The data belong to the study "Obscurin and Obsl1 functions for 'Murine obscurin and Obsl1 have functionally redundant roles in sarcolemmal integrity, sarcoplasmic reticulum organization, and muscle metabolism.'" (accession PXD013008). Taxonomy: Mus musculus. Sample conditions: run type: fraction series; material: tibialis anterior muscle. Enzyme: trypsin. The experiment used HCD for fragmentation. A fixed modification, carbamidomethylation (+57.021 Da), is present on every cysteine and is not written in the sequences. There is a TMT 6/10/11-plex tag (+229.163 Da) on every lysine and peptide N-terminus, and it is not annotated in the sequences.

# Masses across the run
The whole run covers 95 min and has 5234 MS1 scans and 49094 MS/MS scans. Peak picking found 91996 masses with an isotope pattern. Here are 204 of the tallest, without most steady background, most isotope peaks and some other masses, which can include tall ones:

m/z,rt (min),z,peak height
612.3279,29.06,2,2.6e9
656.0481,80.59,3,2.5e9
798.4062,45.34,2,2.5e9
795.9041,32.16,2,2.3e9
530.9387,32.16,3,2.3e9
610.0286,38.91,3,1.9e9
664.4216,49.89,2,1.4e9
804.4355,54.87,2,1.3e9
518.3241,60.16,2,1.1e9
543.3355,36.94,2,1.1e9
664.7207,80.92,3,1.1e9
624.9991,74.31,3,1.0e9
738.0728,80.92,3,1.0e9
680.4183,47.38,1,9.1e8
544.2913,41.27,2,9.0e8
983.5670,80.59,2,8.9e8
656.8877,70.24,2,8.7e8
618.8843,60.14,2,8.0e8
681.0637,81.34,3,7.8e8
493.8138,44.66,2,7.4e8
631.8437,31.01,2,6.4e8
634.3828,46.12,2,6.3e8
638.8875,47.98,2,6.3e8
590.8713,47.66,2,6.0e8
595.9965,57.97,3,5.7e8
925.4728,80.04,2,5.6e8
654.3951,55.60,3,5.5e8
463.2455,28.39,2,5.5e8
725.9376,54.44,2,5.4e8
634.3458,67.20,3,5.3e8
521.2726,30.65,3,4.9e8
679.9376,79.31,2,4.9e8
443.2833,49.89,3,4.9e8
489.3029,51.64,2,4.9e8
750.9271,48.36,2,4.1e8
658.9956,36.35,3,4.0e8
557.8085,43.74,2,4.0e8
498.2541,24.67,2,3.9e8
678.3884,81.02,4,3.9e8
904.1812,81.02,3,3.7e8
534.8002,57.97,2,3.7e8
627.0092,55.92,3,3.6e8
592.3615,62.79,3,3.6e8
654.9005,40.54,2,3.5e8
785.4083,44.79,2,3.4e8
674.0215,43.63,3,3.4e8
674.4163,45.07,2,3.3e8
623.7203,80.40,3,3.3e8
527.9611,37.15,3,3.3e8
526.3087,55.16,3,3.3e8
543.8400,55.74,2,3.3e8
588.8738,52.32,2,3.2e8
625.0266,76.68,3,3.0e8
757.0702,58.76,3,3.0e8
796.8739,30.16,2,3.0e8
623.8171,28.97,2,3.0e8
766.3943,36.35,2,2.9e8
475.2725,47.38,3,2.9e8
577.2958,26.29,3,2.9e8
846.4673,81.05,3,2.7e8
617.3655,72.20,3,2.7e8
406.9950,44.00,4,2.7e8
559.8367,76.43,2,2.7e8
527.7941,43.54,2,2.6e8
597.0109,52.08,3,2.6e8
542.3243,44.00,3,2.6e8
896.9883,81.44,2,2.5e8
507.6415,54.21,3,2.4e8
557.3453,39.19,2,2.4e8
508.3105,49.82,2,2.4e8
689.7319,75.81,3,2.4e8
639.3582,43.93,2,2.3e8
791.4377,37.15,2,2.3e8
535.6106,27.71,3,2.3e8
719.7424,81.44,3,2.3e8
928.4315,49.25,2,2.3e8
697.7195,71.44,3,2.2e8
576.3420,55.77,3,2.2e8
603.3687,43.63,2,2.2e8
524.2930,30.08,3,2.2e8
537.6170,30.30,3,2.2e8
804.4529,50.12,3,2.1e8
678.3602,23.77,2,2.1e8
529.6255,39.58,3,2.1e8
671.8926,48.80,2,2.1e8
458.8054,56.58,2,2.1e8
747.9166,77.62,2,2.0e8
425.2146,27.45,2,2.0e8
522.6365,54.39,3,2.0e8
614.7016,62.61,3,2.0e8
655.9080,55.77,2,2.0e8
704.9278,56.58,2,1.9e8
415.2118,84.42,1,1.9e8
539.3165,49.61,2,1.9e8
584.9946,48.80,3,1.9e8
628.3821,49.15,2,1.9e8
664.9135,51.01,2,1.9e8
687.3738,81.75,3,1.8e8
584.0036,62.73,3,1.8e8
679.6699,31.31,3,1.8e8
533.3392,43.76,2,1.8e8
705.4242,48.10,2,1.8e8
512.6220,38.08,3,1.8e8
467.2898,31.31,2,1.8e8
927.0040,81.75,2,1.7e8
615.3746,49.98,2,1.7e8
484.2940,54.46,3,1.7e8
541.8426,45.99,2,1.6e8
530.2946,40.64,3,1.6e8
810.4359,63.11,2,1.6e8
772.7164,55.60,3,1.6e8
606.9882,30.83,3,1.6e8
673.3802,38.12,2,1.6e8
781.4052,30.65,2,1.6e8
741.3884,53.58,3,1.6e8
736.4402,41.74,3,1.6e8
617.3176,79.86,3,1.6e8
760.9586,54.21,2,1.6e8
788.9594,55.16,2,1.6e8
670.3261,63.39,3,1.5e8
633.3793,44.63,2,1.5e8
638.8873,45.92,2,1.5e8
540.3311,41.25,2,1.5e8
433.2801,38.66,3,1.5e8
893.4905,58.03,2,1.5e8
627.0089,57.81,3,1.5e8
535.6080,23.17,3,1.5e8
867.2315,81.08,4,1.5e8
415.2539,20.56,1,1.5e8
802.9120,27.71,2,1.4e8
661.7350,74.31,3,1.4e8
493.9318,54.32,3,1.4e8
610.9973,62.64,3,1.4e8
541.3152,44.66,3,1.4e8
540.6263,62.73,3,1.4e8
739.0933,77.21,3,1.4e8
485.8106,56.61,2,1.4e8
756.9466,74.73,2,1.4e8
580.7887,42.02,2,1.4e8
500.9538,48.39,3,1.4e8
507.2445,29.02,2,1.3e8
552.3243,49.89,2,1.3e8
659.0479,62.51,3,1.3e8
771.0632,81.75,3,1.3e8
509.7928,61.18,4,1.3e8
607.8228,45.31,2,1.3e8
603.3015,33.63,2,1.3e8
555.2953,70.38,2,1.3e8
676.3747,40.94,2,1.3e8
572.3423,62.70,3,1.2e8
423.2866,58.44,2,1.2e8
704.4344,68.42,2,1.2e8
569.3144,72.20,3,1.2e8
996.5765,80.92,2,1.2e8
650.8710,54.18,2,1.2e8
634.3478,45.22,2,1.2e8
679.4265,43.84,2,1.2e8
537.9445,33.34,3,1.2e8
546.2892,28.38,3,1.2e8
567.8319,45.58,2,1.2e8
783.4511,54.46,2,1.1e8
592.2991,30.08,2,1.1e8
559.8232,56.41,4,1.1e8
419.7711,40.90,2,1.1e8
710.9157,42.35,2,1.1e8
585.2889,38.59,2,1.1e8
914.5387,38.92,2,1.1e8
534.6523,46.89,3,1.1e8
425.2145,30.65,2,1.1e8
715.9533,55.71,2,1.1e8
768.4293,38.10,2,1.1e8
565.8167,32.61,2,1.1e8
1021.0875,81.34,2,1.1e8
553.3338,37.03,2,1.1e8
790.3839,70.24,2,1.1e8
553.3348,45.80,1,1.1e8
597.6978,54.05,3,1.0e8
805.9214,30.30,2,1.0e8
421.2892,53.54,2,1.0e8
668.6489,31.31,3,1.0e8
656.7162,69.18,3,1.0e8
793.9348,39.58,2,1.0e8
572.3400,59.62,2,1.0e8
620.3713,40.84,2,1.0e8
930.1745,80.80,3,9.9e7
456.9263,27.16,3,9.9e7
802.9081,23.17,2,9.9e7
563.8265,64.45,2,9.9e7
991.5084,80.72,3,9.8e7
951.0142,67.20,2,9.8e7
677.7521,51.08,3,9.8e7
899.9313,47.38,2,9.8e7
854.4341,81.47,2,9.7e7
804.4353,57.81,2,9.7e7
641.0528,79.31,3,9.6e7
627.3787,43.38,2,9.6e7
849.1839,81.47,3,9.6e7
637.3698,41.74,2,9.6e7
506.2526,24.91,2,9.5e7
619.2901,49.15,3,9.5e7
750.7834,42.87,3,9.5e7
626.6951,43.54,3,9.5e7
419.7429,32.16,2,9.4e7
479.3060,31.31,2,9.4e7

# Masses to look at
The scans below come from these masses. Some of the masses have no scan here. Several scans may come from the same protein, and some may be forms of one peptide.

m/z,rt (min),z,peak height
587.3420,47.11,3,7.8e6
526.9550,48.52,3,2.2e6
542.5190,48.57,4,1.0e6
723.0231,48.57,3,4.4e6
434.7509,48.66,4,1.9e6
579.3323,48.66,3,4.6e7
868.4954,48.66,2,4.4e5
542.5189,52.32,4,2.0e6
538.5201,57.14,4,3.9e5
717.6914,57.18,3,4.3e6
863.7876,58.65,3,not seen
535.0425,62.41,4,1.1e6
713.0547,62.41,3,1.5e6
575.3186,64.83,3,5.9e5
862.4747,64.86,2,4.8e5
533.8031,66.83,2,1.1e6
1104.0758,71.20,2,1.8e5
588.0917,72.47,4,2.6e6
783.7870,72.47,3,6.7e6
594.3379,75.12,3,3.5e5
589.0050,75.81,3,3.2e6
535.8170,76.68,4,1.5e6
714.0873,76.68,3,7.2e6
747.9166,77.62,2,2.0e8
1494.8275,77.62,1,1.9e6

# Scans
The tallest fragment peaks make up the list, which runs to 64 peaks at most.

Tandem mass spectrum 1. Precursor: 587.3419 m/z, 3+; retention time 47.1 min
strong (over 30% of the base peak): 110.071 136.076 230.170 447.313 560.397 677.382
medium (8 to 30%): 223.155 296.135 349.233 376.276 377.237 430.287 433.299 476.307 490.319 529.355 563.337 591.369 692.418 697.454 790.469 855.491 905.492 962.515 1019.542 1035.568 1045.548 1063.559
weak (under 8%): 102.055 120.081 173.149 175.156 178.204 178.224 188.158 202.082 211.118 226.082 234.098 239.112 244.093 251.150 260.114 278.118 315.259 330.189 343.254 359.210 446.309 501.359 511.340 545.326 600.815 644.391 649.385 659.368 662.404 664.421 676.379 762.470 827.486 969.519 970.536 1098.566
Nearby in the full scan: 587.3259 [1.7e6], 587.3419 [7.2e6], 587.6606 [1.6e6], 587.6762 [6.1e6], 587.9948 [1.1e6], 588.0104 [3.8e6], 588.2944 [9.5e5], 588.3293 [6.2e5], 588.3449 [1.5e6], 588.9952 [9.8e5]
Putative peptide: FVSNIDGTHIAK
Estimated confidence: 99%
Other contenders: -
Explained peaks: 376.276 is y1, 447.313 is y2, 560.397 is y3, 697.454 is y4, 349.233 is y4²⁺, 377.237 is b1, 476.307 is b2, 563.337 is b3, 677.382 is b4, 790.469 is b5, 905.492 is b6, 962.515 is b7, 1063.559 is b8, 600.815 is b9²⁺, 430.287 is y2-NH3, 545.326 is b3-H2O, 659.368 is b4-H2O, 1045.548 is b8-H2O, 649.385 is a4, 762.470 is a5, 1035.568 is a8, 202.082 is internal SN, 211.118 is internal TH-CO, 223.155 is internal HI-CO, 239.112 is internal TH, 251.150 is internal HI, 296.135 is internal GTH, 110.071 is Imm-H, 120.081 is Imm-F, 230.170 is cleaved tag

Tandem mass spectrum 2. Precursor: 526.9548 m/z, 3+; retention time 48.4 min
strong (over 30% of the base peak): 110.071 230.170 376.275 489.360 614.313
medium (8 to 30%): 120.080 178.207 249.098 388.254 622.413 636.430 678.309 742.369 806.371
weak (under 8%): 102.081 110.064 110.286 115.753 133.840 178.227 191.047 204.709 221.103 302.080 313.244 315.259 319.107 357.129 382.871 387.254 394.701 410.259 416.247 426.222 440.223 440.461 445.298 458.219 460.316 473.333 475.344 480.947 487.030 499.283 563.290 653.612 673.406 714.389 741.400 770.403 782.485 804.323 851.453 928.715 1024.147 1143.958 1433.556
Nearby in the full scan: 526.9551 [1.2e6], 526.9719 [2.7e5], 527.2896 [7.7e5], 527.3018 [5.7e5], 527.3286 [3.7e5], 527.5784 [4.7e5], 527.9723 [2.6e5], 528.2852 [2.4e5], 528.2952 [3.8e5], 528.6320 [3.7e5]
Putative peptide: WM[+15.9949]DQHFLK
Estimated confidence: 98%
Other contenders: -
Explained peaks: 376.275 is y1, 489.360 is y2, 636.430 is y3, 387.254 is y4²⁺, 416.247 is b1, 563.290 is b2, 678.309 is b3, 806.371 is b4, 499.283 is b2-CH4SO, 614.313 is b3-CH4SO, 742.369 is b4-CH4SO, 388.254 is a1, 110.071 is Imm-H, 120.080 is Imm-F, 230.170 is cleaved tag

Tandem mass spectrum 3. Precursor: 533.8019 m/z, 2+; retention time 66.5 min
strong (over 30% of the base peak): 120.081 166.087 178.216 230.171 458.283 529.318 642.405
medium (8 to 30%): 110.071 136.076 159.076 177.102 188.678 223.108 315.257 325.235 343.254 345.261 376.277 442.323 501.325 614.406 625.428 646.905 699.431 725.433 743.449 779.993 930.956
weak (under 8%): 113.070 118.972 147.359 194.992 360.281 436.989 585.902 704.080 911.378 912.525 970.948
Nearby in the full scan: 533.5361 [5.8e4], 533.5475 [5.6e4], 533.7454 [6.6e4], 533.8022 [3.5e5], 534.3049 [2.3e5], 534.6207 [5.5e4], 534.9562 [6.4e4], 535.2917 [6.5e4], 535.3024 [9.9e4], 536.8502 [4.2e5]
Putative peptide: LDALTTGF
Estimated confidence: 99%
Other contenders: -
Explained peaks: 166.087 is y1, 223.108 is y2, 343.254 is b1, 458.283 is b2, 529.318 is b3, 642.405 is b4, 743.449 is b5, 725.433 is b5-H2O, 315.257 is a1, 501.325 is a3, 614.406 is a4, 159.076 is internal TG, 120.081 is Imm-F, 230.171 is cleaved tag

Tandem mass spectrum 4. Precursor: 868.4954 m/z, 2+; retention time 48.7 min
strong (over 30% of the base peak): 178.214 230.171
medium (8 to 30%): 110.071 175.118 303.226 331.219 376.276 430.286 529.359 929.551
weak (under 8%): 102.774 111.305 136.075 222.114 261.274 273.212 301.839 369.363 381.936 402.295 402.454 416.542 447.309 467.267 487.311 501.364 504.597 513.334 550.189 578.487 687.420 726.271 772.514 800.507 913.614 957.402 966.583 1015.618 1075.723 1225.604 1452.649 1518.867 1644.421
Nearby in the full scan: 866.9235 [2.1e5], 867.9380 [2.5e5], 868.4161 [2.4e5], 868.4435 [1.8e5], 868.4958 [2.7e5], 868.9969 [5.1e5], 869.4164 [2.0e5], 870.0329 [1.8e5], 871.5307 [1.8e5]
Putative peptide: TVVTGIEM[+15.9949]FHK
Estimated confidence: 99%
Other contenders: -
Explained peaks: 376.276 is y1, 513.334 is y2, 331.219 is b1, 430.286 is b2, 529.359 is b3, 687.420 is b5, 800.507 is b6, 929.551 is b7, 303.226 is a1, 402.295 is a2, 501.364 is a3, 772.514 is a6, 110.071 is Imm-H, 230.171 is cleaved tag

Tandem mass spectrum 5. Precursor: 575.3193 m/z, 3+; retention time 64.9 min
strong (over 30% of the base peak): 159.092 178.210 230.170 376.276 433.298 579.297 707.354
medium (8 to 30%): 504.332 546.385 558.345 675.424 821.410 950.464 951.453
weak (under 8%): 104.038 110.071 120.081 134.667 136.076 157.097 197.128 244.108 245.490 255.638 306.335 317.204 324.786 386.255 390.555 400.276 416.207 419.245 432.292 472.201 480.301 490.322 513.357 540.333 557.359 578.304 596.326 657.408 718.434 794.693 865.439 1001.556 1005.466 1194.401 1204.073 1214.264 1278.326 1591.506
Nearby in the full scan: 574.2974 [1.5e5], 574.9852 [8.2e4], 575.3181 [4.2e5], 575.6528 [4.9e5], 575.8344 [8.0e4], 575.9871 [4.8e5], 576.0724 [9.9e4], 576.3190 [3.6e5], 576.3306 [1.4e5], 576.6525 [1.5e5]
Putative peptide: SFDQWGVELGK
Estimated confidence: 99%
Other contenders: -
Explained peaks: 376.276 is y1, 433.298 is y2, 546.385 is y3, 675.424 is y4, 317.204 is b1, 579.297 is b3, 707.354 is b4, 950.464 is b6, 657.408 is y4-H2O, 157.097 is internal GV, 244.108 is internal WG, 120.081 is Imm-F, 159.092 is Imm-W, 230.170 is cleaved tag

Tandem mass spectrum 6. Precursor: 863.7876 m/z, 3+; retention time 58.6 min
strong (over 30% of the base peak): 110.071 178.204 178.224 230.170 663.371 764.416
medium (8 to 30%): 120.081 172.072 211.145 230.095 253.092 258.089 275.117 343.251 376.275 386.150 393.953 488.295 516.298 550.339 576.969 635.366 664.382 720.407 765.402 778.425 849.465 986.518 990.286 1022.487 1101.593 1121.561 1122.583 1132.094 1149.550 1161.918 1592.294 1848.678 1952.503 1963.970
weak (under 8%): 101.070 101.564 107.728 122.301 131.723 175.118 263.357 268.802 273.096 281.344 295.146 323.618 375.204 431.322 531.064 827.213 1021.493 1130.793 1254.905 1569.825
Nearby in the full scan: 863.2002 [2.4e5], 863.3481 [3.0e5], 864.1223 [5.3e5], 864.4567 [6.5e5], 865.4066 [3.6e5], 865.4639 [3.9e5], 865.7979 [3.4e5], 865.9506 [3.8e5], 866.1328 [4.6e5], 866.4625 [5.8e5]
Putative peptide: GTQFTPCQLLLDHANNSSK
Estimated confidence: 99%
Other contenders: -
Explained peaks: 376.275 is y1, 550.339 is y3, 664.382 is y4, 778.425 is y5, 849.465 is y6, 986.518 is y7, 516.298 is b3, 663.371 is b4, 764.416 is b5, 1021.493 is b7, 1149.550 is b8, 488.295 is a3, 1121.561 is a8, 386.150 is internal PCQ, 101.070 is Imm-Q, 110.071 is Imm-H, 120.081 is Imm-F, 230.170 is cleaved tag

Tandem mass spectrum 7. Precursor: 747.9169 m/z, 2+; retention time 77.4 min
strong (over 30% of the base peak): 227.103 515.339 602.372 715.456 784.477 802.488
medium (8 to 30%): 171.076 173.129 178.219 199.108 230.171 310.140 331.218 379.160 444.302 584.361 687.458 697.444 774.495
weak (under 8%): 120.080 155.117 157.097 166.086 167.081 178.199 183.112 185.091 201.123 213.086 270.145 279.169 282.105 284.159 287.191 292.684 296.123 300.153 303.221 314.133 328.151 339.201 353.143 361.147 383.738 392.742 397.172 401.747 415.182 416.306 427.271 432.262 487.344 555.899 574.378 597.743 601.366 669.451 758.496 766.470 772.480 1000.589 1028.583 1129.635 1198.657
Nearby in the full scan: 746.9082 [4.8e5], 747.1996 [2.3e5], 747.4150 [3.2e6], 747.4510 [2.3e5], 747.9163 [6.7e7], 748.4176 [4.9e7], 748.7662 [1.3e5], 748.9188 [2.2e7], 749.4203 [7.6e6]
Putative peptide: TLASLSPETSLF
Estimated confidence: 99%
Other contenders: -
Explained peaks: 166.086 is y1, 279.169 is y2, 331.218 is b1, 444.302 is b2, 515.339 is b3, 602.372 is b4, 715.456 is b5, 802.488 is b6, 1028.583 is b8, 1129.635 is b9, 584.361 is b4-H2O, 697.444 is b5-H2O, 784.477 is b6-H2O, 1198.657 is b10-H2O, 303.221 is a1, 416.306 is a2, 487.344 is a3, 574.378 is a4, 687.458 is a5, 774.495 is a6, 1000.589 is a8, 157.097 is internal SP-CO, 167.081 is internal SP-H2O, 173.129 is internal SL-CO, 183.112 is internal SL-H2O, 185.091 is internal SP, 199.108 is internal PE-CO, 201.123 is internal SL, 227.103 is internal PE, 296.123 is internal SPE-H2O, 310.140 is internal PET-H2O, 314.133 is internal SPE, 328.151 is internal PET, 415.182 is internal SPET, 120.080 is Imm-F, 230.171 is cleaved tag

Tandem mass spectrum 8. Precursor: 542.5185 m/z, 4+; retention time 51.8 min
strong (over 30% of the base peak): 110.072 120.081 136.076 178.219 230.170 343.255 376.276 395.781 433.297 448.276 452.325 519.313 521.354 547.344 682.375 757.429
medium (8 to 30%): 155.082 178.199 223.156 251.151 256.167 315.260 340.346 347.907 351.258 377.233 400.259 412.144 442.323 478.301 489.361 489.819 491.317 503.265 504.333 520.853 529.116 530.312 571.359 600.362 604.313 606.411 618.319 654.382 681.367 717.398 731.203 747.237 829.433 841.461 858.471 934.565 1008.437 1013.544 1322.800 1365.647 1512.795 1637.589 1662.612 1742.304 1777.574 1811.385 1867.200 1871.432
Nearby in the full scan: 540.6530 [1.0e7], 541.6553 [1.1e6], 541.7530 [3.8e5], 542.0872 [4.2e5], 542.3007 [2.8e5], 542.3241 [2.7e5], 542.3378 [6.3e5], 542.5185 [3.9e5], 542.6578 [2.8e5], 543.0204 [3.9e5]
Putative peptide: FAAYFQQGDM[+15.9949]ESNGK
Estimated confidence: 99%
Other contenders: -
Explained peaks: 376.276 is y1, 433.297 is y2, 547.344 is y3, 448.276 is b2, 519.313 is b3, 682.375 is b4, 530.312 is y3-NH3, 491.317 is a3, 654.382 is a4, 120.081 is Imm-F, 136.076 is Imm-Y, 230.170 is cleaved tag

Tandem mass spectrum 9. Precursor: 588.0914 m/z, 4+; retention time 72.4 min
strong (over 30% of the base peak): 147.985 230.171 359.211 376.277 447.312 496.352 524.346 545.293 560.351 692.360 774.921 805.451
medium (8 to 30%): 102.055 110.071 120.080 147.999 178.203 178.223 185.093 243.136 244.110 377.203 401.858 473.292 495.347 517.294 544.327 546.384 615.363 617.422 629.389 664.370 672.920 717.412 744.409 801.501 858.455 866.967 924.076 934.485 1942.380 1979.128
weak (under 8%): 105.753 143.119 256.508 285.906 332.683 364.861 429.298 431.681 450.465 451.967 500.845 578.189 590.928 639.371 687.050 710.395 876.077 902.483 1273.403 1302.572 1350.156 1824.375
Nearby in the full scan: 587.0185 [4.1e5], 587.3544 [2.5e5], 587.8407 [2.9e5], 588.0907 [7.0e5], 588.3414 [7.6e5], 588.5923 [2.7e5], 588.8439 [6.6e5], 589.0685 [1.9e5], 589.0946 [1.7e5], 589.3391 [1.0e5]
Putative peptide: EWFLEAAKDPSAVAK
Estimated confidence: 99%
Other contenders: -
Explained peaks: 376.277 is y1, 447.312 is y2, 546.384 is y3, 617.422 is y4, 801.501 is y6, 672.920 is y9²⁺, 359.211 is b1, 545.293 is b2, 692.360 is b3, 805.451 is b4, 934.485 is b5, 717.412 is b8²⁺, 774.921 is b9²⁺, 866.967 is b11²⁺, 902.483 is b12²⁺, 858.455 is b11-NH3²⁺, 517.294 is a2, 664.370 is a3, 185.093 is internal PS, 243.136 is internal LE, 473.292 is internal KD, 544.327 is internal AKD, 615.363 is internal AAKD, 102.055 is Imm-E, 120.080 is Imm-F, 230.171 is cleaved tag

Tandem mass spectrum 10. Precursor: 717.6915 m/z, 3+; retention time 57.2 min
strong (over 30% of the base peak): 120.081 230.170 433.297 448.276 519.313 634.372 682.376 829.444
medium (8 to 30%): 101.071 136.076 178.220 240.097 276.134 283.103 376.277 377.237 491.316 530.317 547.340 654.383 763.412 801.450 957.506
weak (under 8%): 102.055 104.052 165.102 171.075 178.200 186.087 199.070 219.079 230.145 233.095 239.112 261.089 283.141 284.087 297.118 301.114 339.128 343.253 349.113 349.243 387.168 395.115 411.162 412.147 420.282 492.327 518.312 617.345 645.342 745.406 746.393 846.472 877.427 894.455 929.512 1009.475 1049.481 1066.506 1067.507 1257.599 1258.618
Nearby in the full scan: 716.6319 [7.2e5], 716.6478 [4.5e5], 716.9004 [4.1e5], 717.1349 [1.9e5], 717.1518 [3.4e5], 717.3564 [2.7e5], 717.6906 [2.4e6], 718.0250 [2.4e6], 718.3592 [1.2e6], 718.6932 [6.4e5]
Compared with scan 8, the neutral mass is about 15.99 Da lighter. Shared peaks include scan 8's b2, b3, b4, y1, y2 and y3.
Putative peptide: FAAYFQQGDMESNGK
Estimated confidence: 99%
Other contenders: -
Explained peaks: 376.277 is y1, 433.297 is y2, 547.340 is y3, 634.372 is y4, 763.412 is y5, 894.455 is y6, 1009.475 is y7, 1066.506 is y8, 377.237 is b1, 448.276 is b2, 519.313 is b3, 682.376 is b4, 829.444 is b5, 957.506 is b6, 1257.599 is b9, 530.317 is y3-NH3, 617.345 is y4-NH3, 745.406 is y5-H2O, 746.393 is y5-NH3, 877.427 is y6-NH3, 1049.481 is y8-NH3, 349.243 is a1, 420.282 is a2, 491.316 is a3, 654.383 is a4, 801.450 is a5, 929.512 is a6, 186.087 is internal QG, 233.095 is internal ME-CO, 261.089 is internal ME, 276.134 is internal FQ, 301.114 is internal QGD, 101.071 is Imm-Q, 102.055 is Imm-E, 104.052 is Imm-M, 120.081 is Imm-F, 136.076 is Imm-Y, 230.170 is cleaved tag, 1067.507 is y8 iso1

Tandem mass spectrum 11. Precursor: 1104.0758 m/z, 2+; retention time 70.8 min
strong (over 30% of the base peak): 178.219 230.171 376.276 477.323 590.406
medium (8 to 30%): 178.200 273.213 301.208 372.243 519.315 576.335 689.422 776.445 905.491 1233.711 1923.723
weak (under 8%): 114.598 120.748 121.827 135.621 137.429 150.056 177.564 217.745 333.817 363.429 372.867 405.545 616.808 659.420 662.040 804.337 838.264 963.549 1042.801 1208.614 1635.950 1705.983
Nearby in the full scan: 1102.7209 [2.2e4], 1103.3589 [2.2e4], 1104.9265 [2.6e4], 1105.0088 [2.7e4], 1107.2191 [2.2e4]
Putative peptide: unassigned

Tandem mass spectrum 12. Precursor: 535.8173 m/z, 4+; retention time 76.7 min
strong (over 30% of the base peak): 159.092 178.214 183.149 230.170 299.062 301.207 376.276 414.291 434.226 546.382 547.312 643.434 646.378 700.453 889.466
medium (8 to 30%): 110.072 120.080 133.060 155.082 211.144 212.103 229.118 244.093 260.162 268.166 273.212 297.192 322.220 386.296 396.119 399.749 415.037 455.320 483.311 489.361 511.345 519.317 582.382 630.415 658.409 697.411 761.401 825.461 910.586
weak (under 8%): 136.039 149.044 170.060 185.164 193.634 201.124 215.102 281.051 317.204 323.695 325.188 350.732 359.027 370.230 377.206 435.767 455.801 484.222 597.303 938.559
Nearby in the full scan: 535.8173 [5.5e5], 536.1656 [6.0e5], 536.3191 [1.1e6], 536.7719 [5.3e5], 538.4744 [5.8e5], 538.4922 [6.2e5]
Putative peptide: M[+15.9949]GLVDQLVEPLGPGIK
Estimated confidence: 99%
Other contenders: -
Explained peaks: 376.276 is y1, 489.361 is y2, 546.382 is y3, 643.434 is y4, 322.220 is y4²⁺, 700.453 is y5, 350.732 is y5²⁺, 910.586 is y7, 455.801 is y7²⁺, 377.206 is b1, 434.226 is b2, 547.312 is b3, 646.378 is b4, 761.401 is b5, 889.466 is b6, 370.230 is b2-CH4SO, 483.311 is b3-CH4SO, 582.382 is b4-CH4SO, 697.411 is b5-CH4SO, 519.317 is a3, 212.103 is internal GPG, 268.166 is internal PLG, 325.188 is internal LGPG, 230.170 is cleaved tag

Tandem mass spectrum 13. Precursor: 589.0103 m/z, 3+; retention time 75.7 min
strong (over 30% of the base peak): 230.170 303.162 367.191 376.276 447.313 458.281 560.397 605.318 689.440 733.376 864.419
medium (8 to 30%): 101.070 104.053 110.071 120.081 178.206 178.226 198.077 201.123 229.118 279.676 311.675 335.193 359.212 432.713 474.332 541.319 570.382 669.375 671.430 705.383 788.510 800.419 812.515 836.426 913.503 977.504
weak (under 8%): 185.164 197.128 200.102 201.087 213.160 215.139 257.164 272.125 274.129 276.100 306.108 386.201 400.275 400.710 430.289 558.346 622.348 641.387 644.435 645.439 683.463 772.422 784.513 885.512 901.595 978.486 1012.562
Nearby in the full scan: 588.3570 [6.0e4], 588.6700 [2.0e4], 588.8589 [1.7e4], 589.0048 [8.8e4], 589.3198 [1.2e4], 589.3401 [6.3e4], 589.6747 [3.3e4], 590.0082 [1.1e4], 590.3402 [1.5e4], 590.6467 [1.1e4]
Putative peptide: EVM[+15.9949]QMLVELAK
Estimated confidence: 90%
Other contenders: -
Explained peaks: 376.276 is y1, 447.313 is y2, 560.397 is y3, 689.440 is y4, 788.510 is y5, 901.595 is y6, 359.212 is b1, 458.281 is b2, 605.318 is b3, 733.376 is b4, 864.419 is b5, 977.504 is b6, 671.430 is y4-H2O, 541.319 is b3-CH4SO, 669.375 is b4-CH4SO, 800.419 is b5-CH4SO, 913.503 is b6-CH4SO, 430.289 is a2, 705.383 is a4, 836.426 is a5, 185.164 is internal LV-CO, 201.123 is internal VE-CO, 213.160 is internal LV, 229.118 is internal VE, 276.100 is internal M[+15.9949]Q, 101.070 is Imm-Q, 104.053 is Imm-M, 230.170 is cleaved tag

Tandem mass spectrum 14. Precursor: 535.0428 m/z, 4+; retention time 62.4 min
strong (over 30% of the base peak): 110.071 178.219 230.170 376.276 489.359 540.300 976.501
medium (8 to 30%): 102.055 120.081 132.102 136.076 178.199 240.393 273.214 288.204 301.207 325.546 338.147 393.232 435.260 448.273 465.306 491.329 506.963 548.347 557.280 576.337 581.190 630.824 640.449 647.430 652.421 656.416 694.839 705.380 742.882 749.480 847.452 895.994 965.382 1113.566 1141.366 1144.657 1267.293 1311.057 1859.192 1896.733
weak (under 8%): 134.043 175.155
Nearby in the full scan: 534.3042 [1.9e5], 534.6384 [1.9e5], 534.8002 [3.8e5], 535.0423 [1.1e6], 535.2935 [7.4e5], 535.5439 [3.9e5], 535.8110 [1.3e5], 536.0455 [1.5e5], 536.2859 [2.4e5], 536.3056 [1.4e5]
Putative peptide: AFQEAAEHFQPYIK
Estimated confidence: 99%
Other contenders: -
Explained peaks: 376.276 is y1, 489.359 is y2, 652.421 is y3, 749.480 is y4, 301.207 is b1, 448.273 is b2, 576.337 is b3, 705.380 is b4, 847.452 is b6, 976.501 is b7, 1113.566 is b8, 557.280 is b8²⁺, 630.824 is b9²⁺, 694.839 is b10²⁺, 1144.657 is y7-NH3, 273.214 is a1, 548.347 is a3, 338.147 is internal AEH, 102.055 is Imm-E, 110.071 is Imm-H, 120.081 is Imm-F, 136.076 is Imm-Y, 230.170 is cleaved tag

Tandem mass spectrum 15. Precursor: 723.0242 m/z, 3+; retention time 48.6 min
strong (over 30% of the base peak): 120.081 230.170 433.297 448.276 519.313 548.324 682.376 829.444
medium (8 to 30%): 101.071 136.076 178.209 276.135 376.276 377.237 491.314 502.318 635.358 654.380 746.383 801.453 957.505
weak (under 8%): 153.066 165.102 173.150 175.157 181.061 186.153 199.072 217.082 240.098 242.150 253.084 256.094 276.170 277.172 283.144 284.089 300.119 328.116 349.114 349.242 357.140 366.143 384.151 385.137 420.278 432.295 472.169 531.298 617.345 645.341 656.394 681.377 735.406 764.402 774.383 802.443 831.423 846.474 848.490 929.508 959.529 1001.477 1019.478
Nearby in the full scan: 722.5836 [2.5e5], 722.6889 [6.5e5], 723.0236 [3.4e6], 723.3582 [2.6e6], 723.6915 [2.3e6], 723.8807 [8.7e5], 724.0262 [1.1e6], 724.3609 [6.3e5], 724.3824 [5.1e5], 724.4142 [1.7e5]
Same neutral mass as scan 8, at another charge, but 3 min earlier. The peaks in common include that scan's b2, b3, b4, y1 and y2.
Putative peptide: FAAYFQQGDM[+15.9949]ESNGK
Estimated confidence: 98%
Other contenders: -
Explained peaks: 376.276 is y1, 433.297 is y2, 377.237 is b1, 448.276 is b2, 519.313 is b3, 682.376 is b4, 829.444 is b5, 957.505 is b6, 617.345 is y4-NH3, 746.383 is y5-NH3, 349.242 is a1, 420.278 is a2, 491.314 is a3, 654.380 is a4, 801.453 is a5, 929.508 is a6, 199.072 is internal ES-H2O, 217.082 is internal ES, 276.135 is internal FQ, 101.071 is Imm-Q, 120.081 is Imm-F, 136.076 is Imm-Y, 230.170 is cleaved tag

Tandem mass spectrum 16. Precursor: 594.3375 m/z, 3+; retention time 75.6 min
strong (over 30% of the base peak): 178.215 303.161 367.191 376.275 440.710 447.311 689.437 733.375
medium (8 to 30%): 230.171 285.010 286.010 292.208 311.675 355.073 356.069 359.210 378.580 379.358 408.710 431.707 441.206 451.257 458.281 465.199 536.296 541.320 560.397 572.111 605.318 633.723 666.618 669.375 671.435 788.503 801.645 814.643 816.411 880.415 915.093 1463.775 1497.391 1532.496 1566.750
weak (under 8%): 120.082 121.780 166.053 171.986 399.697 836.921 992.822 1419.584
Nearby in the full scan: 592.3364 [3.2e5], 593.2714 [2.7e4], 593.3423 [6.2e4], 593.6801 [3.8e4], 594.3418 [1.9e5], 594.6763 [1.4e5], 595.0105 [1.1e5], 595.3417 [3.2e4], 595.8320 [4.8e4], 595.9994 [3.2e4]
Compared with scan 13, the neutral mass is about 15.98 Da heavier. Shared peaks include scan 13's b2, b3, b4, y1, y2, y3, y4 and y5. Shifted by that mass: scan 13's b5 to 880.415.
Putative peptide: EVM[+15.9949]QM[+15.9949]LVELAK
Estimated confidence: 99%
Other contenders: -
Explained peaks: 376.275 is y1, 447.311 is y2, 560.397 is y3, 689.437 is y4, 788.503 is y5, 359.210 is b1, 458.281 is b2, 605.318 is b3, 733.375 is b4, 880.415 is b5, 671.435 is y4-H2O, 541.320 is b3-CH4SO, 669.375 is b4-CH4SO, 816.411 is b5-CH4SO, 230.171 is cleaved tag

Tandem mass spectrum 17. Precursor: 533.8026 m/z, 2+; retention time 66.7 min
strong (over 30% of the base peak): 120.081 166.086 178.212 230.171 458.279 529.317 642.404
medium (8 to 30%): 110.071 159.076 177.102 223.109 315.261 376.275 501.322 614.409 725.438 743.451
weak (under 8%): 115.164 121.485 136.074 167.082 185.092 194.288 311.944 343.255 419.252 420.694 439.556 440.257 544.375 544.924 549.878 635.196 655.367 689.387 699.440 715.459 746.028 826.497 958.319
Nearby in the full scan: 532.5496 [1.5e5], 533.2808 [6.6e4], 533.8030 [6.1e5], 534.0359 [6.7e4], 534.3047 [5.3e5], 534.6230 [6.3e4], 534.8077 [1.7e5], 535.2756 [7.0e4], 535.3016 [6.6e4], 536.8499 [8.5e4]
Same precursor as scan 3 and at about the same time. Recurring here: that scan's b1, b2, b3, b4, b5, y1 and y2.
Putative peptide: LDALTTGF
Estimated confidence: 99%
Other contenders: -
Explained peaks: 166.086 is y1, 223.109 is y2, 343.255 is b1, 458.279 is b2, 529.317 is b3, 642.404 is b4, 743.451 is b5, 725.438 is b5-H2O, 826.497 is b6-H2O, 315.261 is a1, 501.322 is a3, 614.409 is a4, 715.459 is a5, 159.076 is internal TG, 120.081 is Imm-F, 230.171 is cleaved tag

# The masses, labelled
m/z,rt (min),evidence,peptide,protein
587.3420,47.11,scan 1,FVSNIDGTHIAK,Gpi
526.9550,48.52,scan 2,WM[+15.9949]DQHFLK,Gpi
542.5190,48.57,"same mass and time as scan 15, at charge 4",FAAYFQQGDM[+15.9949]ESNGK,Gpi
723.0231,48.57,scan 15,FAAYFQQGDM[+15.9949]ESNGK,Gpi
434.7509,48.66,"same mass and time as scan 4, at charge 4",TVVTGIEM[+15.9949]FHK,Tufm
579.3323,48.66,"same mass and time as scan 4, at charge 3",TVVTGIEM[+15.9949]FHK,Tufm
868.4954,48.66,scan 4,TVVTGIEM[+15.9949]FHK,Tufm
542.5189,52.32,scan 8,FAAYFQQGDM[+15.9949]ESNGK,Gpi
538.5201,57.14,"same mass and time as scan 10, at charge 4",FAAYFQQGDMESNGK,Gpi
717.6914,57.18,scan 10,FAAYFQQGDMESNGK,Gpi
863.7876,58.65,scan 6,GTQFTPCQLLLDHANNSSK,Hadha
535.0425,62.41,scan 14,AFQEAAEHFQPYIK,Casq2
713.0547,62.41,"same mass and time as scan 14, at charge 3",AFQEAAEHFQPYIK,Casq2
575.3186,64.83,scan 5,SFDQWGVELGK,Gpi
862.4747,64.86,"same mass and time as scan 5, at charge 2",SFDQWGVELGK,Gpi
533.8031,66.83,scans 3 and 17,LDALTTGF,Hadha
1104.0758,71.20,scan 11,unlabelled,-
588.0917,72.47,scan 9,EWFLEAAKDPSAVAK,Gpi
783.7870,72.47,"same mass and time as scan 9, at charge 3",EWFLEAAKDPSAVAK,Gpi
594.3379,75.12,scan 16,EVM[+15.9949]QM[+15.9949]LVELAK,Gpi
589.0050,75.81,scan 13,EVM[+15.9949]QMLVELAK,Gpi
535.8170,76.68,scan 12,M[+15.9949]GLVDQLVEPLGPGIK,Hadha
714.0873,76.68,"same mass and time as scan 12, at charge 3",M[+15.9949]GLVDQLVEPLGPGIK,Hadha
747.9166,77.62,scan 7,TLASLSPETSLF,Gpi
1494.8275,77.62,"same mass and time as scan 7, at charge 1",TLASLSPETSLF,Gpi

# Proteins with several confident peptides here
- Scans 1, 2, 5, 7, 8, 9, 10, 13, 15 and 16: 7 peptides of Glucose-6-phosphate isomerase (Gpi, P06745). These scans cover residues 63-73, 183-206, 227-241, 302-309, 348-362 and 509-519 of its 558 residues.
- Scans 3, 6, 12 and 17: 3 peptides of Trifunctional enzyme subunit alpha, mitochondrial (Hadha, Q8BMS1). These scans cover residues 215-230, 571-578 and 741-759 of its 763 residues.